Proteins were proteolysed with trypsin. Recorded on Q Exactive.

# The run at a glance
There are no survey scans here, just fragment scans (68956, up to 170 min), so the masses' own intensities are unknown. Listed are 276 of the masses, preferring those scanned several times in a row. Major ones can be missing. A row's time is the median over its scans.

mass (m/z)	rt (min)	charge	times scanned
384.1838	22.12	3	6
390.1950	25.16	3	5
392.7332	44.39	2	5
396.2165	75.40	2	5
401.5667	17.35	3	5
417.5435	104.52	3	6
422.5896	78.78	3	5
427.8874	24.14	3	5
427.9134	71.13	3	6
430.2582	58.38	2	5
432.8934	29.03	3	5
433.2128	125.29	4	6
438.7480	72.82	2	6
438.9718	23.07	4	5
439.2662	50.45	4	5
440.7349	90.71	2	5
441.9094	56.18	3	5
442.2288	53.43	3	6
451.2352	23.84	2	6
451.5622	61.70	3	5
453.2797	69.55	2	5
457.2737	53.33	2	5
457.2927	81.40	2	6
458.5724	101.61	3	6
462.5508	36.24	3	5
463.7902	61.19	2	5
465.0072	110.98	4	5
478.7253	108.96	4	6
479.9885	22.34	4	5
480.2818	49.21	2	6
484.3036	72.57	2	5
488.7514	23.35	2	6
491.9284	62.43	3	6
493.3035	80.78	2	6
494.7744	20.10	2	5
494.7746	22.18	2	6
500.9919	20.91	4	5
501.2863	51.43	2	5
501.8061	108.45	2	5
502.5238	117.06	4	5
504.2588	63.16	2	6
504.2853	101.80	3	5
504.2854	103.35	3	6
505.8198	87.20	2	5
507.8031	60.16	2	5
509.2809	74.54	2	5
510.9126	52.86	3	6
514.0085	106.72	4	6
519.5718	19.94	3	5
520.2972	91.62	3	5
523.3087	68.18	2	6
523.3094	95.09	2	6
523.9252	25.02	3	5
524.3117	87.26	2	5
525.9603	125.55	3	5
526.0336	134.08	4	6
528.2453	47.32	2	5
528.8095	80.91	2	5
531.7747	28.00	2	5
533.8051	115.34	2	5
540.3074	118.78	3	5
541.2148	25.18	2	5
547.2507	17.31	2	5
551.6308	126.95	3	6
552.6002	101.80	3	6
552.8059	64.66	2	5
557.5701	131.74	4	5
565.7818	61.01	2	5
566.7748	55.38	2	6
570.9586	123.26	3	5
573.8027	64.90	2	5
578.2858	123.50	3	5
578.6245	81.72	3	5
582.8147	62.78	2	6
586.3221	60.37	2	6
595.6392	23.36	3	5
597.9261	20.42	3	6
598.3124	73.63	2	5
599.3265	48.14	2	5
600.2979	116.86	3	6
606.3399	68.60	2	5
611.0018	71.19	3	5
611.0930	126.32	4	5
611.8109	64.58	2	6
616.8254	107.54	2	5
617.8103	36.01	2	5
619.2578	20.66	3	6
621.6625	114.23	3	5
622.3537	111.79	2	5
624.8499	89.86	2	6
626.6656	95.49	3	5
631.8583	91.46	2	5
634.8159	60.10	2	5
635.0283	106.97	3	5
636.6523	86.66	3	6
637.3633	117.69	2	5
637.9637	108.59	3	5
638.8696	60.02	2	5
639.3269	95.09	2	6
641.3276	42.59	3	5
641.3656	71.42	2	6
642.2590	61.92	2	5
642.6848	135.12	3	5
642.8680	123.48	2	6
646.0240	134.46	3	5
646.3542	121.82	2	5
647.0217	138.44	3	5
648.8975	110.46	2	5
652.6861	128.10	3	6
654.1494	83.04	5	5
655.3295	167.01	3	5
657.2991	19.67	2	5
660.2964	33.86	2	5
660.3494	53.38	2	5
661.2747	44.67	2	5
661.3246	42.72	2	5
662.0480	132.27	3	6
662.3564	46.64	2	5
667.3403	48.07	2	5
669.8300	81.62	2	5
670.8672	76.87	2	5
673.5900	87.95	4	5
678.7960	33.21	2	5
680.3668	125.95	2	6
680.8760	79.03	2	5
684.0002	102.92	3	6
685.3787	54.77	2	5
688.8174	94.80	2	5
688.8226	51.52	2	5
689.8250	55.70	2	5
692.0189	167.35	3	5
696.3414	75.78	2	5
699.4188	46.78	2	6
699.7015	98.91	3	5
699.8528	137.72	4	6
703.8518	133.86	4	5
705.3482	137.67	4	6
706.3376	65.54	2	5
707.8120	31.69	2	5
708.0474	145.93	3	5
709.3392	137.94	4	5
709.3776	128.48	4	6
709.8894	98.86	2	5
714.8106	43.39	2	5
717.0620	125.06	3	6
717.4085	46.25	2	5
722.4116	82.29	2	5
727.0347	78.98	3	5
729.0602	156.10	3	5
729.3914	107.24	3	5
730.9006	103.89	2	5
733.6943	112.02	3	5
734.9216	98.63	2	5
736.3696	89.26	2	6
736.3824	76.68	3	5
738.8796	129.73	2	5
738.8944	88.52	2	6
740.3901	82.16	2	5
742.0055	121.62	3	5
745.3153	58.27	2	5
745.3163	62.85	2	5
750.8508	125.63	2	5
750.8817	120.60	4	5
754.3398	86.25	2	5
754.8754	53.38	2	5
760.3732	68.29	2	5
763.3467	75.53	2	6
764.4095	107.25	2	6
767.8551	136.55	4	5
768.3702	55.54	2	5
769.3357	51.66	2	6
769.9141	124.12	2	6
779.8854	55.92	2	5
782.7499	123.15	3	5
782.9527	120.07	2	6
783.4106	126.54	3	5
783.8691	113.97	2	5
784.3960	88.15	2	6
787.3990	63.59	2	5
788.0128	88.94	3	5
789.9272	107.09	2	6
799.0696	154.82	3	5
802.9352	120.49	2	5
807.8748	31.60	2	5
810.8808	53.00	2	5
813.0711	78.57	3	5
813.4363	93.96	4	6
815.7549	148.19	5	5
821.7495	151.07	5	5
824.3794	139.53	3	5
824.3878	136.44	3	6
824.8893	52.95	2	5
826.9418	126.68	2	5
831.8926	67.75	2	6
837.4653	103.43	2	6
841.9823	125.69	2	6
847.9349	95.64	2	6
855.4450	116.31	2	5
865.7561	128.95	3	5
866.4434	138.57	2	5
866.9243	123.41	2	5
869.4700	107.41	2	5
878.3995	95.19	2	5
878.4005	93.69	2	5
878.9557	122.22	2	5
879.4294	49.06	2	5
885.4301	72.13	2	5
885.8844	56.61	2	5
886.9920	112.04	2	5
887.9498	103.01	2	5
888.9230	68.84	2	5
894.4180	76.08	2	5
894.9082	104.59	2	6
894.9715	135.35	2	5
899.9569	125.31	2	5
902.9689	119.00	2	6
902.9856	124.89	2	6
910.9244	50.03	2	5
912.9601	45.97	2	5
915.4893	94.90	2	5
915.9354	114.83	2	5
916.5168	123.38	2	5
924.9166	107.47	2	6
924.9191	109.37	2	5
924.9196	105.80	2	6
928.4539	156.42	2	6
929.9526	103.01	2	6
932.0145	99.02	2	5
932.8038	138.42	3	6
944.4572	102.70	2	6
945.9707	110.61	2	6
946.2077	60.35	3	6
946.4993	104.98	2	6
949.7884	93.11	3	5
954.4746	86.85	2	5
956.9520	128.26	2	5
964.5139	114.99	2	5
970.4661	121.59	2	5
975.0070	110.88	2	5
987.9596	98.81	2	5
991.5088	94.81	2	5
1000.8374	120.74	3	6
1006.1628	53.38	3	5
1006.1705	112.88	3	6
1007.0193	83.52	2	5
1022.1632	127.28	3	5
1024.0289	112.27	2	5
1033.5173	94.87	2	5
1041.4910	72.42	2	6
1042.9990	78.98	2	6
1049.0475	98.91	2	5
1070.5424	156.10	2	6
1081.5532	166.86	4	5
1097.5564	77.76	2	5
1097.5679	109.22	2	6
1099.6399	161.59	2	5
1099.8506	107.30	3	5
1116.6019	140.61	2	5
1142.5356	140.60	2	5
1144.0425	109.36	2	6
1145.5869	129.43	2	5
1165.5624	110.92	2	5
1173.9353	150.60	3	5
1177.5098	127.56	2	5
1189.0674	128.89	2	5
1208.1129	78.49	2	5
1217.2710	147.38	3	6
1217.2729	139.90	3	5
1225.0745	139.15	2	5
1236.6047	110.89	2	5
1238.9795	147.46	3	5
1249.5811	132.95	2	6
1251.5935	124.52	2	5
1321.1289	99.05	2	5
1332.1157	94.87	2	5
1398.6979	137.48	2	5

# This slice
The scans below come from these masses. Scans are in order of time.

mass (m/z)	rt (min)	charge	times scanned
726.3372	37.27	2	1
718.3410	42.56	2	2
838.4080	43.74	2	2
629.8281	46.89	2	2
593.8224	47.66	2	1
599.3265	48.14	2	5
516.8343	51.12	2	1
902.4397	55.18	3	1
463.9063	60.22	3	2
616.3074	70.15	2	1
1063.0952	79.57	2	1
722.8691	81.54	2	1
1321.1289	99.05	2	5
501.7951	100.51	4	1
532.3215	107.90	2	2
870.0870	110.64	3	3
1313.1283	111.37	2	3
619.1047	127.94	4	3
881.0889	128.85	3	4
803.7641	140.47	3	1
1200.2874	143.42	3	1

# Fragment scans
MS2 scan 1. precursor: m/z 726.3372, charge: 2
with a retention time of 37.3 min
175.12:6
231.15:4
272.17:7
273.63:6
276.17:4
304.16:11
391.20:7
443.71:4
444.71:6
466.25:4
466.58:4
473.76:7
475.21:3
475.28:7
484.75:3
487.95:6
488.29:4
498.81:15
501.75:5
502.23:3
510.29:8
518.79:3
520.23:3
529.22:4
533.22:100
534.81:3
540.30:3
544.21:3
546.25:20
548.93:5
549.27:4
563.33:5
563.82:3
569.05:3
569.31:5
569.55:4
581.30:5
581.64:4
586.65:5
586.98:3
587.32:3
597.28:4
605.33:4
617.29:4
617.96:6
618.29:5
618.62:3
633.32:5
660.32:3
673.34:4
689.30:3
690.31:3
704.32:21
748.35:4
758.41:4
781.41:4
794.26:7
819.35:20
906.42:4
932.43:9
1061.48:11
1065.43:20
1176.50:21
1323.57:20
Sequence: KFDEIDSAP(+15.99)EER
Estimated probability: 0.75
Other contenders: something else (prob. 0.25)
Peak assignments:
175.12:6 y1
231.15:4 unassigned
272.17:7 unassigned
273.63:6 unassigned
276.17:4 b2
304.16:11 y2
391.20:7 b3
443.71:4 unassigned
444.71:6 b8-H2O++
466.25:4 unassigned
466.58:4 unassigned
473.76:7 unassigned
475.21:3 unassigned
475.28:7 unassigned
484.75:3 unassigned
487.95:6 unassigned
488.29:4 unassigned
498.81:15 unassigned
501.75:5 unassigned
502.23:3 b4-H2O
510.29:8 unassigned
518.79:3 unassigned
520.23:3 unassigned
529.22:4 unassigned
533.22:100 unassigned
534.81:3 unassigned
540.30:3 unassigned
544.21:3 unassigned
546.25:20 y4
548.93:5 unassigned
549.27:4 unassigned
563.33:5 unassigned
563.82:3 unassigned
569.05:3 unassigned
569.31:5 unassigned
569.55:4 unassigned
581.30:5 unassigned
581.64:4 unassigned
586.65:5 unassigned
586.98:3 unassigned
587.32:3 unassigned
597.28:4 unassigned
605.33:4 a5
617.29:4 y5
617.96:6 unassigned
618.29:5 unassigned
618.62:3 unassigned
633.32:5 b5
660.32:3 unassigned
673.34:4 unassigned
689.30:3 unassigned
690.31:3 unassigned
704.32:21 y6
748.35:4 b6
758.41:4 unassigned
781.41:4 unassigned
794.26:7 unassigned
819.35:20 y7
906.42:4 b8
932.43:9 y8
1061.48:11 y9
1065.43:20 unassigned
1176.50:21 y10
1323.57:20 y11

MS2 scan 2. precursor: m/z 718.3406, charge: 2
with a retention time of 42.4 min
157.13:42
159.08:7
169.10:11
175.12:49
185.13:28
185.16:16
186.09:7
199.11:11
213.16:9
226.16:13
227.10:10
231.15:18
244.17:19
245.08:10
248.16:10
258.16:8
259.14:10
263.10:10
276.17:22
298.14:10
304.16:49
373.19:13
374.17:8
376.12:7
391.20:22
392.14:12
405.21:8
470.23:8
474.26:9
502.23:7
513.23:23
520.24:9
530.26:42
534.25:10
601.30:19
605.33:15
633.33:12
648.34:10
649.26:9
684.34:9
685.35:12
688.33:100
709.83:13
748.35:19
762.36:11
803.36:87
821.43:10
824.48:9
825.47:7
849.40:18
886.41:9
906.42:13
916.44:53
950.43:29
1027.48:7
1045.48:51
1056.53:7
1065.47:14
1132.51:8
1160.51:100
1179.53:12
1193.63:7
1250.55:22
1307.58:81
Sequence: KFDEIDSAPEER
Estimated probability: 0.99
Peak assignments:
157.13:42 unassigned
159.08:7 internal SA
169.10:11 internal AP
175.12:49 y1
185.13:28 unassigned
185.16:16 unassigned
186.09:7 unassigned
199.11:11 internal PE-CO
213.16:9 unassigned
226.16:13 unassigned
227.10:10 internal PE
231.15:18 unassigned
244.17:19 unassigned
245.08:10 internal DE
248.16:10 unassigned
258.16:8 b2-H2O
259.14:10 b2-NH3
263.10:10 internal FD
276.17:22 b2
298.14:10 internal APE
304.16:49 y2
373.19:13 b3-H2O
374.17:8 b3-NH3
376.12:7 unassigned
391.20:22 b3
392.14:12 internal FDE
405.21:8 unassigned
470.23:8 unassigned
474.26:9 unassigned
502.23:7 b4-H2O
513.23:23 y4-NH3
520.24:9 b4
530.26:42 y4
534.25:10 unassigned
601.30:19 y5
605.33:15 a5
633.33:12 b5
648.34:10 unassigned
649.26:9 unassigned
684.34:9 unassigned
685.35:12 unassigned
688.33:100 y6
709.83:13 precursor-NH3++
748.35:19 b6
762.36:11 unassigned
803.36:87 y7
821.43:10 unassigned
824.48:9 unassigned
825.47:7 unassigned
849.40:18 unassigned
886.41:9 unassigned
906.42:13 b8
916.44:53 y8
950.43:29 unassigned
1027.48:7 y9-H2O
1045.48:51 y9
1056.53:7 unassigned
1065.47:14 unassigned
1132.51:8 b10
1160.51:100 y10
1179.53:12 unassigned
1193.63:7 unassigned
1250.55:22 unassigned
1307.58:81 y11

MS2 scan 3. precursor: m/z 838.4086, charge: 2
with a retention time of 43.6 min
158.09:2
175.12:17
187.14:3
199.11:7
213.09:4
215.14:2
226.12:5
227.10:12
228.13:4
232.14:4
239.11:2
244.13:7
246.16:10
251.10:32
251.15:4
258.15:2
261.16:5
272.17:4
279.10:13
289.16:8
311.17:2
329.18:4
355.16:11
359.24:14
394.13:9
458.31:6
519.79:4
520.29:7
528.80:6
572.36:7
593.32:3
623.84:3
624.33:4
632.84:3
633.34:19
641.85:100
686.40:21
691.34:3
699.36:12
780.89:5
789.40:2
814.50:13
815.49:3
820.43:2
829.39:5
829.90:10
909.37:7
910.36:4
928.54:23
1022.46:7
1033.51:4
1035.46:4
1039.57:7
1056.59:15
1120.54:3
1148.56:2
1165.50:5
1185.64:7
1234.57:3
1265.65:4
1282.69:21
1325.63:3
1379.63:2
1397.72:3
Sequence: DYDPEQNKNNVLAR
Estimated probability: 0.99
Peak assignments:
158.09:2 y1-NH3
175.12:17 y1
187.14:3 unassigned
199.11:7 internal PE-CO
213.09:4 internal DP
215.14:2 unassigned
226.12:5 unassigned
227.10:12 internal PE
228.13:4 unassigned
232.14:4 unassigned
239.11:2 unassigned
244.13:7 unassigned
246.16:10 y2
251.10:32 a2
251.15:4 unassigned
258.15:2 unassigned
261.16:5 unassigned
272.17:4 unassigned
279.10:13 b2
289.16:8 unassigned
311.17:2 unassigned
329.18:4 unassigned
355.16:11 internal PEQ
359.24:14 y3
394.13:9 b3
458.31:6 y4
519.79:4 unassigned
520.29:7 y9-NH3++
528.80:6 y9++
572.36:7 y5
593.32:3 y10++
623.84:3 unassigned
624.33:4 unassigned
632.84:3 y11-H2O++
633.34:19 y11-NH3++
641.85:100 y11++
686.40:21 y6
691.34:3 unassigned
699.36:12 y12++
780.89:5 y13++
789.40:2 unassigned
814.50:13 y7
815.49:3 unassigned
820.43:2 unassigned
829.39:5 unassigned
829.90:10 precursor-NH3++
909.37:7 unassigned
910.36:4 unassigned
928.54:23 y8
1022.46:7 unassigned
1033.51:4 unassigned
1035.46:4 unassigned
1039.57:7 y9-NH3
1056.59:15 y9
1120.54:3 unassigned
1148.56:2 unassigned
1165.50:5 unassigned
1185.64:7 y10
1234.57:3 unassigned
1265.65:4 unassigned
1282.69:21 y11
1325.63:3 unassigned
1379.63:2 unassigned
1397.72:3 y12

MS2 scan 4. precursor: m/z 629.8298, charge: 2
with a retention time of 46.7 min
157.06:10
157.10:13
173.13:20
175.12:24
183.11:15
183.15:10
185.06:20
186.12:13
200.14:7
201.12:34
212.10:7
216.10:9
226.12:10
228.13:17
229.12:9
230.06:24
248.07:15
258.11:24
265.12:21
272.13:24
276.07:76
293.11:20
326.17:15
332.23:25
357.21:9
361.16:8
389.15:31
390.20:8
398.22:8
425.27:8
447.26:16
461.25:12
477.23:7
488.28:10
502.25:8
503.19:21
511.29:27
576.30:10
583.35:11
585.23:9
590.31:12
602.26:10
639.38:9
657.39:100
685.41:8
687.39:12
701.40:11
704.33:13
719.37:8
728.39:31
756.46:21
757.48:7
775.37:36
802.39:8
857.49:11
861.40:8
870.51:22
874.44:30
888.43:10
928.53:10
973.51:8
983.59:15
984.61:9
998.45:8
Sequence: C(+57.02)DLNVPLDGKK
Estimated probability: 0.99
Peak assignments:
157.06:10 unassigned
157.10:13 unassigned
173.13:20 unassigned
175.12:24 unassigned
183.11:15 unassigned
183.15:10 unassigned
185.06:20 unassigned
186.12:13 unassigned
200.14:7 unassigned
201.12:34 unassigned
212.10:7 unassigned
216.10:9 unassigned
226.12:10 unassigned
228.13:17 unassigned
229.12:9 unassigned
230.06:24 unassigned
248.07:15 a2
258.11:24 unassigned
265.12:21 unassigned
272.13:24 unassigned
276.07:76 b2
293.11:20 unassigned
326.17:15 internal PLD
332.23:25 y3
357.21:9 unassigned
361.16:8 a3
389.15:31 b3
390.20:8 unassigned
398.22:8 unassigned
425.27:8 unassigned
447.26:16 y4
461.25:12 unassigned
477.23:7 unassigned
488.28:10 unassigned
502.25:8 unassigned
503.19:21 b4
511.29:27 internal PLDGK
576.30:10 unassigned
583.35:11 unassigned
585.23:9 b5-NH3
590.31:12 unassigned
602.26:10 b5
639.38:9 y6-H2O
657.39:100 y6
685.41:8 unassigned
687.39:12 unassigned
701.40:11 unassigned
704.33:13 unassigned
719.37:8 unassigned
728.39:31 unassigned
756.46:21 y7
757.48:7 unassigned
775.37:36 unassigned
802.39:8 unassigned
857.49:11 unassigned
861.40:8 unassigned
870.51:22 y8
874.44:30 unassigned
888.43:10 unassigned
928.53:10 unassigned
973.51:8 unassigned
983.59:15 y9
984.61:9 unassigned
998.45:8 unassigned

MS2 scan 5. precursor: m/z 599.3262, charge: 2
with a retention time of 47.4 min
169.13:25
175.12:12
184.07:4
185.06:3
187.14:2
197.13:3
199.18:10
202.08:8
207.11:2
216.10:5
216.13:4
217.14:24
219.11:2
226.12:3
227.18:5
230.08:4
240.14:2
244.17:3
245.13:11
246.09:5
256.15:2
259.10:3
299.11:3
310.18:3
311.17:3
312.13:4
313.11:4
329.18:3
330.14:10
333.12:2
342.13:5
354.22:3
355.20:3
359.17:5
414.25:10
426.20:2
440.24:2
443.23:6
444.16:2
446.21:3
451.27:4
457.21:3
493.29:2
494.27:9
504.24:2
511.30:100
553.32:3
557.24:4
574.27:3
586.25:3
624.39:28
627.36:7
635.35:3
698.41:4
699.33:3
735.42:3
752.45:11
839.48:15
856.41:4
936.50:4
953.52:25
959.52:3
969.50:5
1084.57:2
Sequence: LMNSQLPPAAR
Estimated probability: 0.99
Peak assignments:
169.13:25 unassigned
175.12:12 y1
184.07:4 internal NS-H2O
185.06:3 unassigned
187.14:2 unassigned
197.13:3 unassigned
199.18:10 unassigned
202.08:8 internal NS
207.11:2 unassigned
216.10:5 internal SQ
216.13:4 unassigned
217.14:24 a2
219.11:2 unassigned
226.12:3 unassigned
227.18:5 unassigned
230.08:4 unassigned
240.14:2 internal PAA
244.17:3 unassigned
245.13:11 b2
246.09:5 internal MN
256.15:2 y5++
259.10:3 unassigned
299.11:3 unassigned
310.18:3 unassigned
311.17:3 internal SQL-H2O
312.13:4 internal NSQ-H2O
313.11:4 unassigned
329.18:3 internal SQL
330.14:10 internal NSQ
333.12:2 internal MNS
342.13:5 unassigned
354.22:3 unassigned
355.20:3 unassigned
359.17:5 b3
414.25:10 y4
426.20:2 unassigned
440.24:2 unassigned
443.23:6 internal NSQL
444.16:2 unassigned
446.21:3 b4
451.27:4 unassigned
457.21:3 unassigned
493.29:2 unassigned
494.27:9 y5-NH3
504.24:2 unassigned
511.30:100 y5
553.32:3 unassigned
557.24:4 b5-NH3
574.27:3 b5
586.25:3 unassigned
624.39:28 y6
627.36:7 unassigned
635.35:3 unassigned
698.41:4 unassigned
699.33:3 unassigned
735.42:3 y7-NH3
752.45:11 y7
839.48:15 y8
856.41:4 unassigned
936.50:4 y9-NH3
953.52:25 y9
959.52:3 unassigned
969.50:5 unassigned
1084.57:2 y10

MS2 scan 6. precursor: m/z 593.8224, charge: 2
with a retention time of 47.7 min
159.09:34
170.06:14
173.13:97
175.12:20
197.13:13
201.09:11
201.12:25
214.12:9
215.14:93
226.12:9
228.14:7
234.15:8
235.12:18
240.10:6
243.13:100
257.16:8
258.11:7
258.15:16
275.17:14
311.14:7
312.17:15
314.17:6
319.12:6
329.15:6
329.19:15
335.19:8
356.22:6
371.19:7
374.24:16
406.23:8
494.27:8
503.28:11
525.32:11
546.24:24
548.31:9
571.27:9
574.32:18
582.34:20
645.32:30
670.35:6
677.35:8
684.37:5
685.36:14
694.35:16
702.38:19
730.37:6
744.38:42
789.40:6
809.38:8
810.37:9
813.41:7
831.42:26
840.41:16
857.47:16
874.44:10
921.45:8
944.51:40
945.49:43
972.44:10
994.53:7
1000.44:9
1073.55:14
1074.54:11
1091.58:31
Sequence: ELIEAGAEVGAK
Estimated probability: 0.95
Other contenders: LEIEAGAEVGAK (prob. 0.05)
Peak assignments (top candidate):
159.09:34 unassigned
170.06:14 unassigned
173.13:97 unassigned
175.12:20 unassigned
197.13:13 unassigned
201.09:11 unassigned
201.12:25 y2-NH3
214.12:9 unassigned
215.14:93 a2
226.12:9 unassigned
228.14:7 internal VGA
234.15:8 unassigned
235.12:18 unassigned
240.10:6 internal EAG-H2O
243.13:100 b2
257.16:8 y3-H2O
258.11:7 internal EAG
258.15:16 y3-NH3
275.17:14 y3
311.14:7 unassigned
312.17:15 unassigned
314.17:6 internal IEA
319.12:6 unassigned
329.15:6 internal EAGA
329.19:15 unassigned
335.19:8 unassigned
356.22:6 b3
371.19:7 internal IEAG
374.24:16 y4
406.23:8 unassigned
494.27:8 unassigned
503.28:11 y5
525.32:11 unassigned
546.24:24 unassigned
548.31:9 unassigned
571.27:9 unassigned
574.32:18 y6
582.34:20 unassigned
645.32:30 unassigned
670.35:6 unassigned
677.35:8 unassigned
684.37:5 unassigned
685.36:14 y8-NH3
694.35:16 unassigned
702.38:19 y8
730.37:6 unassigned
744.38:42 unassigned
789.40:6 unassigned
809.38:8 unassigned
810.37:9 unassigned
813.41:7 b8
831.42:26 y9
840.41:16 unassigned
857.47:16 unassigned
874.44:10 unassigned
921.45:8 unassigned
944.51:40 y10
945.49:43 unassigned
972.44:10 unassigned
994.53:7 unassigned
1000.44:9 unassigned
1073.55:14 unassigned
1074.54:11 unassigned
1091.58:31 unassigned

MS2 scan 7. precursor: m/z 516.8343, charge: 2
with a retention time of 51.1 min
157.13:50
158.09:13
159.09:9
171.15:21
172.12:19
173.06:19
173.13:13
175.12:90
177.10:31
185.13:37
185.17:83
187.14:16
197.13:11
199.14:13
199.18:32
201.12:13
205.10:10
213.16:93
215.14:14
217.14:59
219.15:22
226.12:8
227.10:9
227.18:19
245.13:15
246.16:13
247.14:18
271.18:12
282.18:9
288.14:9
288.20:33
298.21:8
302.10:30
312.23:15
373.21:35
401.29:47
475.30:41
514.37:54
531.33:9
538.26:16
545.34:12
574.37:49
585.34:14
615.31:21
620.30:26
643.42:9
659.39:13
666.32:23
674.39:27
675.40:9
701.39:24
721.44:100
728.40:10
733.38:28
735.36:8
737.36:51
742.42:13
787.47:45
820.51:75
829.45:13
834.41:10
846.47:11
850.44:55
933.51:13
Sequence: VLVFVATKR
Estimated probability: 0.98
Peak assignments:
157.13:50 unassigned
158.09:13 y1-NH3
159.09:9 unassigned
171.15:21 unassigned
172.12:19 unassigned
173.06:19 unassigned
173.13:13 unassigned
175.12:90 y1
177.10:31 unassigned
185.13:37 unassigned
185.17:83 a2
187.14:16 unassigned
197.13:11 unassigned
199.14:13 unassigned
199.18:32 unassigned
201.12:13 unassigned
205.10:10 unassigned
213.16:93 b2
215.14:14 unassigned
217.14:59 unassigned
219.15:22 unassigned
226.12:8 unassigned
227.10:9 unassigned
227.18:19 unassigned
245.13:15 unassigned
246.16:13 unassigned
247.14:18 unassigned
271.18:12 unassigned
282.18:9 unassigned
288.14:9 unassigned
288.20:33 unassigned
298.21:8 unassigned
302.10:30 unassigned
312.23:15 b3
373.21:35 unassigned
401.29:47 unassigned
475.30:41 y4
514.37:54 unassigned
531.33:9 unassigned
538.26:16 unassigned
545.34:12 unassigned
574.37:49 y5
585.34:14 unassigned
615.31:21 unassigned
620.30:26 unassigned
643.42:9 unassigned
659.39:13 unassigned
666.32:23 unassigned
674.39:27 unassigned
675.40:9 unassigned
701.39:24 unassigned
721.44:100 y6
728.40:10 unassigned
733.38:28 unassigned
735.36:8 unassigned
737.36:51 unassigned
742.42:13 unassigned
787.47:45 unassigned
820.51:75 y7
829.45:13 unassigned
834.41:10 unassigned
846.47:11 unassigned
850.44:55 unassigned
933.51:13 unassigned

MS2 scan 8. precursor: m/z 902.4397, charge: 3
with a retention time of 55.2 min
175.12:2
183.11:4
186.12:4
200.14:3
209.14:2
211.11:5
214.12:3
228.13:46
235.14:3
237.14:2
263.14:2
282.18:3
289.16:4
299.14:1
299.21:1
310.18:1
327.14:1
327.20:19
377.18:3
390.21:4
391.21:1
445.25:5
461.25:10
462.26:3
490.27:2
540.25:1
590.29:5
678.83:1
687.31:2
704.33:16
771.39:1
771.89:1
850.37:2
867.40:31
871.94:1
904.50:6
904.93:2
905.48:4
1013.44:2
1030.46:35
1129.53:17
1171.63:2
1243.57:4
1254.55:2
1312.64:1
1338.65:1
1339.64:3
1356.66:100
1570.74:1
Sequence: no confident match

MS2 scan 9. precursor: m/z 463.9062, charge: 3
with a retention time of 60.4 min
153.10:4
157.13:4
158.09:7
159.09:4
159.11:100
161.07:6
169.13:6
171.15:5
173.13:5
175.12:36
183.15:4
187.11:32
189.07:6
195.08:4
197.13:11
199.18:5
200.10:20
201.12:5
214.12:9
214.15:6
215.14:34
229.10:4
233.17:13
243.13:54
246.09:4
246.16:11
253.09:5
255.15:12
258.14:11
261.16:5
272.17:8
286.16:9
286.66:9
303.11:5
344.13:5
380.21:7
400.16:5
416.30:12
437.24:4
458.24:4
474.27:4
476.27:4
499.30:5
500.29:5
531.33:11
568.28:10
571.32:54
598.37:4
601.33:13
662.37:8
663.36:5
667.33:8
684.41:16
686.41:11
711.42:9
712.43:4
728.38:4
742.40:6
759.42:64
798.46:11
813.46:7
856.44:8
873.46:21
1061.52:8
Sequence: SVAAGMNPMDLKR
Estimated probability: 0.99
Peak assignments:
153.10:4 unassigned
157.13:4 unassigned
158.09:7 y1-NH3
159.09:4 unassigned
159.11:100 a2
161.07:6 internal GM-CO
169.13:6 unassigned
171.15:5 unassigned
173.13:5 unassigned
175.12:36 y1
183.15:4 unassigned
187.11:32 b2
189.07:6 internal GM
195.08:4 unassigned
197.13:11 unassigned
199.18:5 unassigned
200.10:20 internal AAG
201.12:5 unassigned
214.12:9 unassigned
214.15:6 unassigned
215.14:34 unassigned
229.10:4 internal PM
233.17:13 unassigned
243.13:54 unassigned
246.09:4 internal MN
246.16:11 unassigned
253.09:5 unassigned
255.15:12 unassigned
258.14:11 b3
261.16:5 unassigned
272.17:8 unassigned
286.16:9 unassigned
286.66:9 unassigned
303.11:5 internal GMN
344.13:5 internal PMD
380.21:7 y6++
400.16:5 internal GMNP
416.30:12 y3
437.24:4 y7++
458.24:4 unassigned
474.27:4 unassigned
476.27:4 unassigned
499.30:5 unassigned
500.29:5 unassigned
531.33:11 y4
568.28:10 unassigned
571.32:54 unassigned
598.37:4 unassigned
601.33:13 unassigned
662.37:8 y5
663.36:5 unassigned
667.33:8 unassigned
684.41:16 unassigned
686.41:11 unassigned
711.42:9 unassigned
712.43:4 unassigned
728.38:4 unassigned
742.40:6 y6-NH3
759.42:64 y6
798.46:11 unassigned
813.46:7 unassigned
856.44:8 y7-NH3
873.46:21 y7
1061.52:8 y9

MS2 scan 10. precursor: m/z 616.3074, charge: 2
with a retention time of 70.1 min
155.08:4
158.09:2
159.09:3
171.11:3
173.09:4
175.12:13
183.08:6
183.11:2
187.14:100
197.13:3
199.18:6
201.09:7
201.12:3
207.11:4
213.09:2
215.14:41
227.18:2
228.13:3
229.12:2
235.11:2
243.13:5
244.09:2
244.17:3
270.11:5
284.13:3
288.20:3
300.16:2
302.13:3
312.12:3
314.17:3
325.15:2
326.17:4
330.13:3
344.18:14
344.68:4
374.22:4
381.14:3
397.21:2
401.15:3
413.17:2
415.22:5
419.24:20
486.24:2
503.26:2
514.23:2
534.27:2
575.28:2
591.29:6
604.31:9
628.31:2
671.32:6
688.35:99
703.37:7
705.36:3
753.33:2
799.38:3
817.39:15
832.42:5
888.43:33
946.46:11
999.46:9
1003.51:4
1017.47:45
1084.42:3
Sequence: TLEAEPGDMIR
Estimated probability: 0.99
Peak assignments:
155.08:4 internal PG
158.09:2 y1-NH3
159.09:3 unassigned
171.11:3 unassigned
173.09:4 internal EA-CO
175.12:13 y1
183.08:6 internal EA-H2O
183.11:2 unassigned
187.14:100 a2
197.13:3 b2-H2O
199.18:6 unassigned
201.09:7 internal EA
201.12:3 unassigned
207.11:4 unassigned
213.09:2 unassigned
215.14:41 b2
227.18:2 unassigned
228.13:3 unassigned
229.12:2 unassigned
235.11:2 unassigned
243.13:5 internal LE
244.09:2 unassigned
244.17:3 unassigned
270.11:5 internal PGD
284.13:3 internal EPG
288.20:3 y2
300.16:2 unassigned
302.13:3 unassigned
312.12:3 internal EAE-H2O
314.17:3 internal LEA
325.15:2 unassigned
326.17:4 b3-H2O
330.13:3 internal EAE
344.18:14 b3
344.68:4 y6++
374.22:4 unassigned
381.14:3 unassigned
397.21:2 b4-H2O
401.15:3 internal PGDM
413.17:2 unassigned
415.22:5 b4
419.24:20 y3
486.24:2 unassigned
503.26:2 unassigned
514.23:2 internal PGDMI
534.27:2 y4
575.28:2 unassigned
591.29:6 y5
604.31:9 unassigned
628.31:2 unassigned
671.32:6 y6-NH3
688.35:99 y6
703.37:7 unassigned
705.36:3 unassigned
753.33:2 unassigned
799.38:3 y7-H2O
817.39:15 y7
832.42:5 unassigned
888.43:33 y8
946.46:11 unassigned
999.46:9 y9-H2O
1003.51:4 unassigned
1017.47:45 y9
1084.42:3 unassigned

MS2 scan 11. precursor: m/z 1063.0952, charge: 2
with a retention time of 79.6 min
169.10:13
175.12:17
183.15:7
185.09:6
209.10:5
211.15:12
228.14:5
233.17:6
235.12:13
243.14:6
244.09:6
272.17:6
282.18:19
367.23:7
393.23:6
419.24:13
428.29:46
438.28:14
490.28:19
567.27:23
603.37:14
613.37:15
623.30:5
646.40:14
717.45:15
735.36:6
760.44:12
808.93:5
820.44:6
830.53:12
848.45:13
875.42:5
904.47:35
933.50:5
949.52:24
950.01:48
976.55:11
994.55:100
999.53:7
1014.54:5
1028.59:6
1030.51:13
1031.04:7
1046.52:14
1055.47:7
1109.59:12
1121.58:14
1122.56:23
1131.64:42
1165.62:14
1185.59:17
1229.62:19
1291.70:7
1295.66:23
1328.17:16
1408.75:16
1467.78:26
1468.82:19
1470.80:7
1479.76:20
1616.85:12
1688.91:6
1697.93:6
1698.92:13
Sequence: VKPIAHAIWDPHFGQPAIK
Estimated probability: 0.70
Other contenders: VKPIAHAIWDPHFGQPALK (prob. 0.30)
Peak assignments (top candidate):
169.10:13 unassigned
175.12:17 unassigned
183.15:7 unassigned
185.09:6 unassigned
209.10:5 unassigned
211.15:12 b2-NH3
228.14:5 unassigned
233.17:6 unassigned
235.12:13 unassigned
243.14:6 unassigned
244.09:6 unassigned
272.17:6 unassigned
282.18:19 internal PIA
367.23:7 unassigned
393.23:6 internal IAHA
419.24:13 internal PIAH
428.29:46 y4
438.28:14 unassigned
490.28:19 internal PIAHA
567.27:23 internal PHFGQ
603.37:14 internal PIAHAI
613.37:15 y6
623.30:5 unassigned
646.40:14 b6
717.45:15 b7
735.36:6 unassigned
760.44:12 y7
808.93:5 y14++
820.44:6 unassigned
830.53:12 b8
848.45:13 unassigned
875.42:5 unassigned
904.47:35 unassigned
933.50:5 b17++
949.52:24 y17++
950.01:48 y17++ M+1
976.55:11 unassigned
994.55:100 y9
999.53:7 unassigned
1014.54:5 unassigned
1028.59:6 unassigned
1030.51:13 unassigned
1031.04:7 unassigned
1046.52:14 unassigned
1055.47:7 unassigned
1109.59:12 y10
1121.58:14 unassigned
1122.56:23 unassigned
1131.64:42 b10
1165.62:14 unassigned
1185.59:17 unassigned
1229.62:19 unassigned
1291.70:7 unassigned
1295.66:23 y11
1328.17:16 unassigned
1408.75:16 y12
1467.78:26 unassigned
1468.82:19 unassigned
1470.80:7 unassigned
1479.76:20 unassigned
1616.85:12 y14
1688.91:6 unassigned
1697.93:6 b15
1698.92:13 unassigned

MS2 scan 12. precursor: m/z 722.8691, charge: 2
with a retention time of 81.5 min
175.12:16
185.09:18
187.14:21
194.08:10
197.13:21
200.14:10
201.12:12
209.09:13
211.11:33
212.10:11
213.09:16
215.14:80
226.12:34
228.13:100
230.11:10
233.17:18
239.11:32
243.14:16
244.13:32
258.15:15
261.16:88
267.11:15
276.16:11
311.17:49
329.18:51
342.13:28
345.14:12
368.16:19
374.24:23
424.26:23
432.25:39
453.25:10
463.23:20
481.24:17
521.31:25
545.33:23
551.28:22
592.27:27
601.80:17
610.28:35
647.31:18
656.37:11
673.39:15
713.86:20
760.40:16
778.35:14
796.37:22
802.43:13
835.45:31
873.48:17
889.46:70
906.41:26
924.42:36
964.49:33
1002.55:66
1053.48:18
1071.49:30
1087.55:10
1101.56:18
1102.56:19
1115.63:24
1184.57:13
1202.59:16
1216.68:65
Sequence: unidentified

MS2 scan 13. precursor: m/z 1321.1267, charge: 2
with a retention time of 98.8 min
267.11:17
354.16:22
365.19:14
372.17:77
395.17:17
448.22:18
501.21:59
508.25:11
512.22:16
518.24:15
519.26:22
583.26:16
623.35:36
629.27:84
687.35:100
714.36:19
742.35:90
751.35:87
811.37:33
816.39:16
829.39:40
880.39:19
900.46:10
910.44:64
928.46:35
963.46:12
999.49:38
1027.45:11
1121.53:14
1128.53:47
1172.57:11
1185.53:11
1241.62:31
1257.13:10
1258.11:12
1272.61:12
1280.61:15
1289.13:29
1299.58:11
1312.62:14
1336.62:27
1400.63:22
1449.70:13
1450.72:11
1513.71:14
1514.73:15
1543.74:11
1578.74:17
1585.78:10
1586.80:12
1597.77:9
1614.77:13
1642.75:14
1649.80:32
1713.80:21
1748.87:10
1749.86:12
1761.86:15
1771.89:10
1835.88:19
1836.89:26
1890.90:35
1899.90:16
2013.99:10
Sequence: AFH(+15.99)EQLSVAEITNSAFEPASMM(+15.99)AK
Estimated probability: 0.70
Other contenders: something else (prob. 0.30)
Peak assignments:
267.11:17 unassigned
354.16:22 b3-H2O
365.19:14 y3
372.17:77 b3
395.17:17 unassigned
448.22:18 unassigned
501.21:59 b4
508.25:11 unassigned
512.22:16 unassigned
518.24:15 unassigned
519.26:22 y5-CH4SO
583.26:16 y5
623.35:36 unassigned
629.27:84 b5
687.35:100 y7-CH4SO
714.36:19 a6
742.35:90 b6
751.35:87 y7
811.37:33 b7-H2O
816.39:16 y8-CH4SO
829.39:40 b7
880.39:19 y8
900.46:10 a8
910.44:64 b8-H2O
928.46:35 b8
963.46:12 y9-CH4SO
999.49:38 b9
1027.45:11 y9
1121.53:14 y11-CH4SO
1128.53:47 b10
1172.57:11 unassigned
1185.53:11 y11
1241.62:31 b11
1257.13:10 unassigned
1258.11:12 unassigned
1272.61:12 unassigned
1280.61:15 unassigned
1289.13:29 unassigned
1299.58:11 y12
1312.62:14 unassigned
1336.62:27 y13-CH4SO
1400.63:22 y13
1449.70:13 unassigned
1450.72:11 unassigned
1513.71:14 y14
1514.73:15 unassigned
1543.74:11 b14
1578.74:17 y15-CH4SO
1585.78:10 unassigned
1586.80:12 unassigned
1597.77:9 unassigned
1614.77:13 b15
1642.75:14 y15
1649.80:32 y16-CH4SO
1713.80:21 y16
1748.87:10 y17-CH4SO
1749.86:12 y17-CH4SO M+1
1761.86:15 b16
1771.89:10 unassigned
1835.88:19 unassigned
1836.89:26 unassigned
1890.90:35 b17
1899.90:16 y18
2013.99:10 unassigned

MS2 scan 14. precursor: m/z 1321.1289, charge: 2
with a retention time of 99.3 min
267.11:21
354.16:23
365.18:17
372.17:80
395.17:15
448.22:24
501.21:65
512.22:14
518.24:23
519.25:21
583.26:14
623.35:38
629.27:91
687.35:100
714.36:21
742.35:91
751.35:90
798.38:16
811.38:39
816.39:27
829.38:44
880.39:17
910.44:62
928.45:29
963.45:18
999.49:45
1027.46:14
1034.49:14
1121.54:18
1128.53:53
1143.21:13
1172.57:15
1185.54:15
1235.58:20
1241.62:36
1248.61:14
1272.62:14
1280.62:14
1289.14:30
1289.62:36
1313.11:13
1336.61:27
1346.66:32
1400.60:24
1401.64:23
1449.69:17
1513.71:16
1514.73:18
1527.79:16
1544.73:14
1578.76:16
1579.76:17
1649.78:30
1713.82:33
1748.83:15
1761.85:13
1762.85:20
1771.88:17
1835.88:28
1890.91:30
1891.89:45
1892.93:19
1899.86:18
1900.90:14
Sequence: AFH(+15.99)EQLSVAEITNSAFEPASMM(+15.99)AK
Estimated probability: 0.65
Other contenders: AFH(+15.99)EQLSVAEITNSAFEPASM(+15.99)MAK (prob. 0.05); something else (prob. 0.30)
Peak assignments (top candidate):
267.11:21 unassigned
354.16:23 b3-H2O
365.18:17 y3
372.17:80 b3
395.17:15 unassigned
448.22:24 unassigned
501.21:65 b4
512.22:14 unassigned
518.24:23 unassigned
519.25:21 unassigned
583.26:14 y5
623.35:38 unassigned
629.27:91 b5
687.35:100 y7-CH4SO
714.36:21 a6
742.35:91 b6
751.35:90 y7
798.38:16 unassigned
811.38:39 b7-H2O
816.39:27 unassigned
829.38:44 b7
880.39:17 y8
910.44:62 b8-H2O
928.45:29 b8
963.45:18 unassigned
999.49:45 b9
1027.46:14 y9
1034.49:14 unassigned
1121.54:18 y11-CH4SO
1128.53:53 b10
1143.21:13 unassigned
1172.57:15 unassigned
1185.54:15 y11
1235.58:20 y12-CH4SO
1241.62:36 b11
1248.61:14 unassigned
1272.62:14 unassigned
1280.62:14 unassigned
1289.14:30 unassigned
1289.62:36 unassigned
1313.11:13 unassigned
1336.61:27 unassigned
1346.66:32 unassigned
1400.60:24 unassigned
1401.64:23 unassigned
1449.69:17 unassigned
1513.71:16 y14
1514.73:18 unassigned
1527.79:16 unassigned
1544.73:14 unassigned
1578.76:16 unassigned
1579.76:17 unassigned
1649.78:30 y16-CH4SO
1713.82:33 unassigned
1748.83:15 unassigned
1761.85:13 b16
1762.85:20 b16 M+1
1771.88:17 unassigned
1835.88:28 y18-CH4SO
1890.91:30 b17
1891.89:45 unassigned
1892.93:19 unassigned
1899.86:18 y18
1900.90:14 unassigned

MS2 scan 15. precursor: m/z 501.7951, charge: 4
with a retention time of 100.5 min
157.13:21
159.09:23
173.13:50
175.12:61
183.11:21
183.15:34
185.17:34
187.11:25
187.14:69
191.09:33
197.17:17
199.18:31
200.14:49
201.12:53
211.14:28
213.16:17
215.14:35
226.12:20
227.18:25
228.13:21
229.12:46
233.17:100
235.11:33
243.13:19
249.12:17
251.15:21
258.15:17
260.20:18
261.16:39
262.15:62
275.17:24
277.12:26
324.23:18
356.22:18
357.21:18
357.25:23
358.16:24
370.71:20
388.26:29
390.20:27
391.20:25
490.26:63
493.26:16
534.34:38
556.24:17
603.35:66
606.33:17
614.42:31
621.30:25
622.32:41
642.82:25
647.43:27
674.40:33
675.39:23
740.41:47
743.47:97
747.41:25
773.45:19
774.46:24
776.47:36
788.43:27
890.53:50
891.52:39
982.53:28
Sequence: KLDDKPLLVEIHLVESR
Estimated probability: 0.99
Peak assignments:
157.13:21 unassigned
159.09:23 unassigned
173.13:50 unassigned
175.12:61 y1
183.11:21 unassigned
183.15:34 unassigned
185.17:34 unassigned
187.11:25 unassigned
187.14:69 unassigned
191.09:33 unassigned
197.17:17 unassigned
199.18:31 unassigned
200.14:49 unassigned
201.12:53 unassigned
211.14:28 unassigned
213.16:17 unassigned
215.14:35 unassigned
226.12:20 unassigned
227.18:25 unassigned
228.13:21 unassigned
229.12:46 unassigned
233.17:100 unassigned
235.11:33 unassigned
243.13:19 unassigned
249.12:17 unassigned
251.15:21 unassigned
258.15:17 unassigned
260.20:18 unassigned
261.16:39 unassigned
262.15:62 y2
275.17:24 unassigned
277.12:26 unassigned
324.23:18 unassigned
356.22:18 unassigned
357.21:18 b3
357.25:23 unassigned
358.16:24 unassigned
370.71:20 y6++
388.26:29 unassigned
390.20:27 unassigned
391.20:25 y3
490.26:63 y4
493.26:16 unassigned
534.34:38 unassigned
556.24:17 unassigned
603.35:66 y5
606.33:17 unassigned
614.42:31 unassigned
621.30:25 unassigned
622.32:41 unassigned
642.82:25 unassigned
647.43:27 unassigned
674.40:33 unassigned
675.39:23 unassigned
740.41:47 y6
743.47:97 unassigned
747.41:25 unassigned
773.45:19 unassigned
774.46:24 unassigned
776.47:36 unassigned
788.43:27 unassigned
890.53:50 unassigned
891.52:39 unassigned
982.53:28 y8

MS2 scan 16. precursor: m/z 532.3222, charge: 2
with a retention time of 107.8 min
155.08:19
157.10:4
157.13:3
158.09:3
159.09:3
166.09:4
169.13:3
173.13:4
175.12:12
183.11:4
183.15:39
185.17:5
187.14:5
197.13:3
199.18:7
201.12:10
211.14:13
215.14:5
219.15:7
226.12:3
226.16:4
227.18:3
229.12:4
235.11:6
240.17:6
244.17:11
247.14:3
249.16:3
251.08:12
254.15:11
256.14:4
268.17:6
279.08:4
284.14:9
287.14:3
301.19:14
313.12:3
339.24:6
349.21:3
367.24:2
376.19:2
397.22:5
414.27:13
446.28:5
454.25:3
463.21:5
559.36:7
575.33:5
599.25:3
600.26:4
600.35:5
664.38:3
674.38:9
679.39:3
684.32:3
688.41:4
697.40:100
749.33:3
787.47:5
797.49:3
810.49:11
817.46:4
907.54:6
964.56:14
Sequence: VGPLPWLGPK
Estimated probability: 0.99
Peak assignments:
155.08:19 internal GP
157.10:4 b2
157.13:3 unassigned
158.09:3 unassigned
159.09:3 imm(W)
166.09:4 unassigned
169.13:3 unassigned
173.13:4 unassigned
175.12:12 unassigned
183.11:4 unassigned
183.15:39 internal PL-CO
185.17:5 unassigned
187.14:5 unassigned
197.13:3 unassigned
199.18:7 unassigned
201.12:10 unassigned
211.14:13 internal PL
215.14:5 unassigned
219.15:7 unassigned
226.12:3 unassigned
226.16:4 a3
227.18:3 unassigned
229.12:4 unassigned
235.11:6 unassigned
240.17:6 unassigned
244.17:11 y2
247.14:3 unassigned
249.16:3 unassigned
251.08:12 unassigned
254.15:11 b3
256.14:4 internal PW-CO
268.17:6 internal GPL
279.08:4 unassigned
284.14:9 internal PW
287.14:3 unassigned
301.19:14 y3
313.12:3 unassigned
339.24:6 a4
349.21:3 y6++
367.24:2 b4
376.19:2 unassigned
397.22:5 internal LPW
414.27:13 y4
446.28:5 b5-H2O
454.25:3 internal PWLG
463.21:5 unassigned
559.36:7 unassigned
575.33:5 unassigned
599.25:3 unassigned
600.26:4 unassigned
600.35:5 y5
664.38:3 unassigned
674.38:9 unassigned
679.39:3 unassigned
684.32:3 unassigned
688.41:4 unassigned
697.40:100 y6
749.33:3 unassigned
787.47:5 unassigned
797.49:3 unassigned
810.49:11 y7
817.46:4 unassigned
907.54:6 y8
964.56:14 y9

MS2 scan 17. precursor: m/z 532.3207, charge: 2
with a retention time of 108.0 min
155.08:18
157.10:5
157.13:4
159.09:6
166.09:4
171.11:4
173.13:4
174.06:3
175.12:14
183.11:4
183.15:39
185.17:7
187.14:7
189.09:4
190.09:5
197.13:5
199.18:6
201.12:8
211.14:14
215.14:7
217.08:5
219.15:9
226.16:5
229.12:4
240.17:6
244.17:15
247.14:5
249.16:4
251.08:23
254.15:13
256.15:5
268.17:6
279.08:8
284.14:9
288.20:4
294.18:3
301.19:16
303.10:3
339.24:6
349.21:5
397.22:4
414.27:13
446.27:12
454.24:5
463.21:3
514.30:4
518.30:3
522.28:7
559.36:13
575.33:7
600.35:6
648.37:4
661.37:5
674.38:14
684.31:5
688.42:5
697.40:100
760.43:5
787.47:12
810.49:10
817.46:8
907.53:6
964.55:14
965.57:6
The same precursor as scan 16 and at about the same time. Recurring here: scan 16's y2, y3, y4, y5, y6, y6++, y7 and y9.
Sequence: VGPLPWLGPK
Estimated probability: 0.99
Peak assignments:
155.08:18 unassigned
157.10:5 b2
157.13:4 unassigned
159.09:6 imm(W)
166.09:4 unassigned
171.11:4 unassigned
173.13:4 unassigned
174.06:3 unassigned
175.12:14 unassigned
183.11:4 unassigned
183.15:39 unassigned
185.17:7 unassigned
187.14:7 unassigned
189.09:4 unassigned
190.09:5 unassigned
197.13:5 unassigned
199.18:6 unassigned
201.12:8 unassigned
211.14:14 unassigned
215.14:7 unassigned
217.08:5 unassigned
219.15:9 unassigned
226.16:5 a3
229.12:4 unassigned
240.17:6 unassigned
244.17:15 y2
247.14:5 unassigned
249.16:4 unassigned
251.08:23 unassigned
254.15:13 b3
256.15:5 unassigned
268.17:6 internal GPL
279.08:8 unassigned
284.14:9 unassigned
288.20:4 unassigned
294.18:3 unassigned
301.19:16 y3
303.10:3 unassigned
339.24:6 unassigned
349.21:5 y6++
397.22:4 internal LPW
414.27:13 y4
446.27:12 b5-H2O
454.24:5 unassigned
463.21:3 unassigned
514.30:4 unassigned
518.30:3 unassigned
522.28:7 unassigned
559.36:13 unassigned
575.33:7 unassigned
600.35:6 y5
648.37:4 unassigned
661.37:5 unassigned
674.38:14 unassigned
684.31:5 unassigned
688.42:5 unassigned
697.40:100 y6
760.43:5 unassigned
787.47:12 unassigned
810.49:10 y7
817.46:8 unassigned
907.53:6 unassigned
964.55:14 y9
965.57:6 unassigned

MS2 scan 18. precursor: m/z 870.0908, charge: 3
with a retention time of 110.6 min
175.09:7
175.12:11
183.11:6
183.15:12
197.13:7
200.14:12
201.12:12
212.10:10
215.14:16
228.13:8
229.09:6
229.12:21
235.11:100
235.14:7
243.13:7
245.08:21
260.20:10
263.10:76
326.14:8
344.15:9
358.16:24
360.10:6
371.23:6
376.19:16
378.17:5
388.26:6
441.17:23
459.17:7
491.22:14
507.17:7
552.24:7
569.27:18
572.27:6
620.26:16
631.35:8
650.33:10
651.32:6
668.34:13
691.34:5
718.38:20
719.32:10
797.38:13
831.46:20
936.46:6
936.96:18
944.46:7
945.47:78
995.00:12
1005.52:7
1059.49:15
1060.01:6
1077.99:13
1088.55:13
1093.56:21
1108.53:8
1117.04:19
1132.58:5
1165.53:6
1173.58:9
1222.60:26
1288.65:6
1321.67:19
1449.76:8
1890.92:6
Sequence: no confident match

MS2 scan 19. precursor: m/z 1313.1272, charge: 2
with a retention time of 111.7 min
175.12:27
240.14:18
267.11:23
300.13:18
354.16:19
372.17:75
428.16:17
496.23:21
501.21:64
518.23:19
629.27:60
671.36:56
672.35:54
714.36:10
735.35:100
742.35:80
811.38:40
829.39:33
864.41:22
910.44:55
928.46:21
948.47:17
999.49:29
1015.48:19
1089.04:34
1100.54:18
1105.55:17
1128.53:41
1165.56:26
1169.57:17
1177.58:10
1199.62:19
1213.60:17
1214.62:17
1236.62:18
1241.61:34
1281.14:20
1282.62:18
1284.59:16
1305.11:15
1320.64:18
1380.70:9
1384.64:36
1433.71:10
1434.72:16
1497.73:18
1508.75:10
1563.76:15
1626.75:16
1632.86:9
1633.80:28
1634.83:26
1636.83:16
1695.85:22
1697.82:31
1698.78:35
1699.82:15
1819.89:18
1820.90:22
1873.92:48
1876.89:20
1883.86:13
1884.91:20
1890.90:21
Sequence: AFH(+15.99)EQLSVAEITNSAFEPASMMAK
Estimated probability: 0.40
Other contenders: something else (prob. 0.60)
Peak assignments:
175.12:27 unassigned
240.14:18 unassigned
267.11:23 unassigned
300.13:18 unassigned
354.16:19 b3-H2O
372.17:75 b3
428.16:17 unassigned
496.23:21 unassigned
501.21:64 b4
518.23:19 unassigned
629.27:60 b5
671.36:56 unassigned
672.35:54 unassigned
714.36:10 a6
735.35:100 y7
742.35:80 b6
811.38:40 b7-H2O
829.39:33 b7
864.41:22 y8
910.44:55 b8-H2O
928.46:21 b8
948.47:17 unassigned
999.49:29 b9
1015.48:19 unassigned
1089.04:34 unassigned
1100.54:18 a10
1105.55:17 unassigned
1128.53:41 b10
1165.56:26 unassigned
1169.57:17 unassigned
1177.58:10 unassigned
1199.62:19 unassigned
1213.60:17 unassigned
1214.62:17 unassigned
1236.62:18 unassigned
1241.61:34 b11
1281.14:20 unassigned
1282.62:18 unassigned
1284.59:16 unassigned
1305.11:15 unassigned
1320.64:18 unassigned
1380.70:9 unassigned
1384.64:36 y13
1433.71:10 unassigned
1434.72:16 unassigned
1497.73:18 y14
1508.75:10 unassigned
1563.76:15 unassigned
1626.75:16 y15
1632.86:9 unassigned
1633.80:28 unassigned
1634.83:26 unassigned
1636.83:16 unassigned
1695.85:22 unassigned
1697.82:31 y16
1698.78:35 unassigned
1699.82:15 unassigned
1819.89:18 unassigned
1820.90:22 unassigned
1873.92:48 unassigned
1876.89:20 unassigned
1883.86:13 y18
1884.91:20 unassigned
1890.90:21 b17

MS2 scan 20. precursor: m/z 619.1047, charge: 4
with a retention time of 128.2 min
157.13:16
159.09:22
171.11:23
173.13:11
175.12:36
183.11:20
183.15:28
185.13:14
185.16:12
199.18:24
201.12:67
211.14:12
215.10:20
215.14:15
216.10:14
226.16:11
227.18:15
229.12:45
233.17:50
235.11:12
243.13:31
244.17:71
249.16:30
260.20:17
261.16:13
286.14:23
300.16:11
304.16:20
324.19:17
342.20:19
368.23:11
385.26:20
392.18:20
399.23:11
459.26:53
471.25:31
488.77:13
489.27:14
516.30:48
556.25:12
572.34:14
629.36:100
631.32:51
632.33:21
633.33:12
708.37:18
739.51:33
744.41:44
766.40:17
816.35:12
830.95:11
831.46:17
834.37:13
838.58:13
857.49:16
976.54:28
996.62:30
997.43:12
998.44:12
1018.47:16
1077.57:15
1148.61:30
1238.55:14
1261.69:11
Sequence: not identified

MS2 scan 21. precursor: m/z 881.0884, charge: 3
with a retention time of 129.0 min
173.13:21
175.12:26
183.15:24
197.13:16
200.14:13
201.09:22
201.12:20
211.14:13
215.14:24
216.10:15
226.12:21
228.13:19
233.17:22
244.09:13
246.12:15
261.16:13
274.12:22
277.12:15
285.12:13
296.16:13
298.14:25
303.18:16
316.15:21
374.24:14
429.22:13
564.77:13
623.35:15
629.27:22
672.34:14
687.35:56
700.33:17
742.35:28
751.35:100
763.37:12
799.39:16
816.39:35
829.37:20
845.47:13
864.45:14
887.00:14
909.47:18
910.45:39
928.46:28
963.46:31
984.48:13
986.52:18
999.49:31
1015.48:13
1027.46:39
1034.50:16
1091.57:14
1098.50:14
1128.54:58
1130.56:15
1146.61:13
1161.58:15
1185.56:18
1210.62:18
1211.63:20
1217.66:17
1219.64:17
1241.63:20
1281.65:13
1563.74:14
Sequence: AFH(+15.99)EQLSVAEITNSAFEPASMM(+15.99)AK
Estimated probability: 0.20
Other contenders: AFH(+15.99)EQLSVAEITNSAFEPASM(+15.99)MAK (prob. 0.15); something else (prob. 0.65)
Peak assignments (top candidate):
173.13:21 unassigned
175.12:26 unassigned
183.15:24 unassigned
197.13:16 unassigned
200.14:13 y2-H2O
201.09:22 unassigned
201.12:20 y2-NH3
211.14:13 unassigned
215.14:24 unassigned
216.10:15 unassigned
226.12:21 unassigned
228.13:19 unassigned
233.17:22 unassigned
244.09:13 unassigned
246.12:15 unassigned
261.16:13 unassigned
274.12:22 unassigned
277.12:15 unassigned
285.12:13 unassigned
296.16:13 unassigned
298.14:25 internal EPA
303.18:16 unassigned
316.15:21 unassigned
374.24:14 unassigned
429.22:13 unassigned
564.77:13 b10++
623.35:15 unassigned
629.27:22 b5
672.34:14 unassigned
687.35:56 y7-CH4SO
700.33:17 unassigned
742.35:28 b6
751.35:100 y7
763.37:12 b14-H2O++
799.39:16 b15-NH3++
816.39:35 y8-CH4SO
829.37:20 b7
845.47:13 unassigned
864.45:14 unassigned
887.00:14 unassigned
909.47:18 unassigned
910.45:39 b8-H2O
928.46:28 b8
963.46:31 y9-CH4SO
984.48:13 unassigned
986.52:18 unassigned
999.49:31 b9
1015.48:13 unassigned
1027.46:39 y9
1034.50:16 y10-CH4SO
1091.57:14 unassigned
1098.50:14 y10
1128.54:58 b10
1130.56:15 unassigned
1146.61:13 unassigned
1161.58:15 unassigned
1185.56:18 unassigned
1210.62:18 unassigned
1211.63:20 unassigned
1217.66:17 unassigned
1219.64:17 unassigned
1241.63:20 b11
1281.65:13 unassigned
1563.74:14 unassigned

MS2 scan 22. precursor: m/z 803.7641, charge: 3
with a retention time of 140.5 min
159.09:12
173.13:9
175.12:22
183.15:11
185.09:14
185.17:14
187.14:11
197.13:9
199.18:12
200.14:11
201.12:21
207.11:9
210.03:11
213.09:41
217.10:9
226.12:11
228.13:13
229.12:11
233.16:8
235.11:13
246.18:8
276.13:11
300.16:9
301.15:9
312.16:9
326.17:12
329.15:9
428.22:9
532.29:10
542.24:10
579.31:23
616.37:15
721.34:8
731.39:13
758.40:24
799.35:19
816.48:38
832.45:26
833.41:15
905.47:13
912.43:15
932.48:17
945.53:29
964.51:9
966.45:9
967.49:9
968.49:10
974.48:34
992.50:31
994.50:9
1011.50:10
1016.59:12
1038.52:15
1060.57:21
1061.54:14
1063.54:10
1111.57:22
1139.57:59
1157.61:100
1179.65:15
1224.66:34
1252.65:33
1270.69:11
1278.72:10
Sequence: MRLTQGAFSFLPDLTDEQIVK
Estimated probability: 0.99
Peak assignments:
159.09:12 unassigned
173.13:9 unassigned
175.12:22 unassigned
183.15:11 unassigned
185.09:14 internal PD-CO
185.17:14 unassigned
187.14:11 unassigned
197.13:9 unassigned
199.18:12 unassigned
200.14:11 unassigned
201.12:21 b3++
207.11:9 internal FS-CO
210.03:11 unassigned
213.09:41 internal PD
217.10:9 internal FS-H2O
226.12:11 unassigned
228.13:13 unassigned
229.12:11 internal DL
233.16:8 unassigned
235.11:13 internal FS
246.18:8 y2
276.13:11 internal GAF
300.16:9 unassigned
301.15:9 unassigned
312.16:9 unassigned
326.17:12 internal LPD
329.15:9 unassigned
428.22:9 unassigned
532.29:10 unassigned
542.24:10 internal PDLTD
579.31:23 y10++
616.37:15 y5
721.34:8 unassigned
731.39:13 y6
758.40:24 b7
799.35:19 unassigned
816.48:38 unassigned
832.45:26 y7
833.41:15 unassigned
905.47:13 b8
912.43:15 unassigned
932.48:17 unassigned
945.53:29 y8
964.51:9 a9
966.45:9 unassigned
967.49:9 unassigned
968.49:10 unassigned
974.48:34 b9-H2O
992.50:31 b9
994.50:9 unassigned
1011.50:10 unassigned
1016.59:12 unassigned
1038.52:15 unassigned
1060.57:21 y9
1061.54:14 y19++
1063.54:10 unassigned
1111.57:22 a10
1139.57:59 b10
1157.61:100 y10
1179.65:15 unassigned
1224.66:34 a11
1252.65:33 b11
1270.69:11 y11
1278.72:10 unassigned

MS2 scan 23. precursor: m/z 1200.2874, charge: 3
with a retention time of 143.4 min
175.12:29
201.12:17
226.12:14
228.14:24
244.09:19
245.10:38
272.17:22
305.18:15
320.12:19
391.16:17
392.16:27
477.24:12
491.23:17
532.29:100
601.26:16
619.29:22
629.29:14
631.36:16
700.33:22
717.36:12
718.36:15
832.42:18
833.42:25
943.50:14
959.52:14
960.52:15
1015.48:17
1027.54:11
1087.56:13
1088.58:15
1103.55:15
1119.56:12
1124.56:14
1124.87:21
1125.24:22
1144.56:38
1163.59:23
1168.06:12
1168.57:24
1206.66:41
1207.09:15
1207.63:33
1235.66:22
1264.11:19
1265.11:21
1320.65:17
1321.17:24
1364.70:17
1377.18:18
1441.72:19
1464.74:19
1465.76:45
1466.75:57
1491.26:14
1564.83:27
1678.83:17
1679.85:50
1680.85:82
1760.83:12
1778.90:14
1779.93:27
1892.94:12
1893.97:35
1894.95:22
Sequence: GAIPMFVQ(+0.98)LLNSPNDDVREQAVWALGNIAGDSAK with an M+1 precursor
Estimated probability: 0.80
Other contenders: GAIPMFVQLLNSPNDDVREQAVWALGNIAGDSAK with an M+2 precursor (prob. 0.05); something else (prob. 0.15)
Peak assignments (top candidate):
175.12:29 unassigned
201.12:17 y2-NH3
226.12:14 unassigned
228.14:24 unassigned
244.09:19 internal AGD
245.10:38 unassigned
272.17:22 unassigned
305.18:15 y3
320.12:19 unassigned
391.16:17 unassigned
392.16:27 unassigned
477.24:12 y5
491.23:17 unassigned
532.29:100 unassigned
601.26:16 unassigned
619.29:22 unassigned
629.29:14 unassigned
631.36:16 unassigned
700.33:22 unassigned
717.36:12 unassigned
718.36:15 unassigned
832.42:18 y9
833.42:25 y9 M+1
943.50:14 unassigned
959.52:14 unassigned
960.52:15 unassigned
1015.48:17 unassigned
1027.54:11 unassigned
1087.56:13 unassigned
1088.58:15 unassigned
1103.55:15 unassigned
1119.56:12 y31+++
1124.56:14 unassigned
1124.87:21 unassigned
1125.24:22 unassigned
1144.56:38 unassigned
1163.59:23 y22++
1168.06:12 unassigned
1168.57:24 unassigned
1206.66:41 unassigned
1207.09:15 y23++
1207.63:33 unassigned
1235.66:22 unassigned
1264.11:19 y24++
1265.11:21 unassigned
1320.65:17 y25++
1321.17:24 unassigned
1364.70:17 unassigned
1377.18:18 y26++
1441.72:19 y27++
1464.74:19 unassigned
1465.76:45 b14-H2O
1466.75:57 b14-NH3
1491.26:14 y28++
1564.83:27 unassigned
1678.83:17 y31++
1679.85:50 unassigned
1680.85:82 unassigned
1760.83:12 unassigned
1778.90:14 unassigned
1779.93:27 unassigned
1892.94:12 unassigned
1893.97:35 unassigned
1894.95:22 unassigned

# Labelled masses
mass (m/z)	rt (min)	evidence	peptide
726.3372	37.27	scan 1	KFDEIDSAP(+15.99)EER (uncertain)
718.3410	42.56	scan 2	KFDEIDSAPEER
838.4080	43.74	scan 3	DYDPEQNKNNVLAR
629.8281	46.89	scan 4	C(+57.02)DLNVPLDGKK
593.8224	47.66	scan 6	ELIEAGAEVGAK
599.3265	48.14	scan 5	LMNSQLPPAAR
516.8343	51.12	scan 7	VLVFVATKR
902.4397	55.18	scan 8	not assigned
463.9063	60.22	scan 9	SVAAGMNPMDLKR
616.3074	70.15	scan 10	TLEAEPGDMIR
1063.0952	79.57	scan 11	VKPIAHAIWDPHFGQPAIK (I or L uncertain)
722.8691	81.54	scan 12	not assigned
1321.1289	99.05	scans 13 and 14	AFH(+15.99)EQLSVAEITNSAFEPASMM(+15.99)AK (uncertain)
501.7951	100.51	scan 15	KLDDKPLLVEIHLVESR
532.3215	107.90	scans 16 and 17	VGPLPWLGPK
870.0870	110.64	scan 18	not assigned
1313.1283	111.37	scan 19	AFH(+15.99)EQLSVAEITNSAFEPASMMAK (only a guess)
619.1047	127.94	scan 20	not assigned
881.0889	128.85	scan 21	AFH(+15.99)EQLSVAEITNSAFEPASMM(+15.99)AK (only a guess)
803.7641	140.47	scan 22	MRLTQGAFSFLPDLTDEQIVK
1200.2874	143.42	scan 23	GAIPMFVQ(+0.98)LLNSPNDDVREQAVWALGNIAGDSAK with an M+1 precursor (uncertain)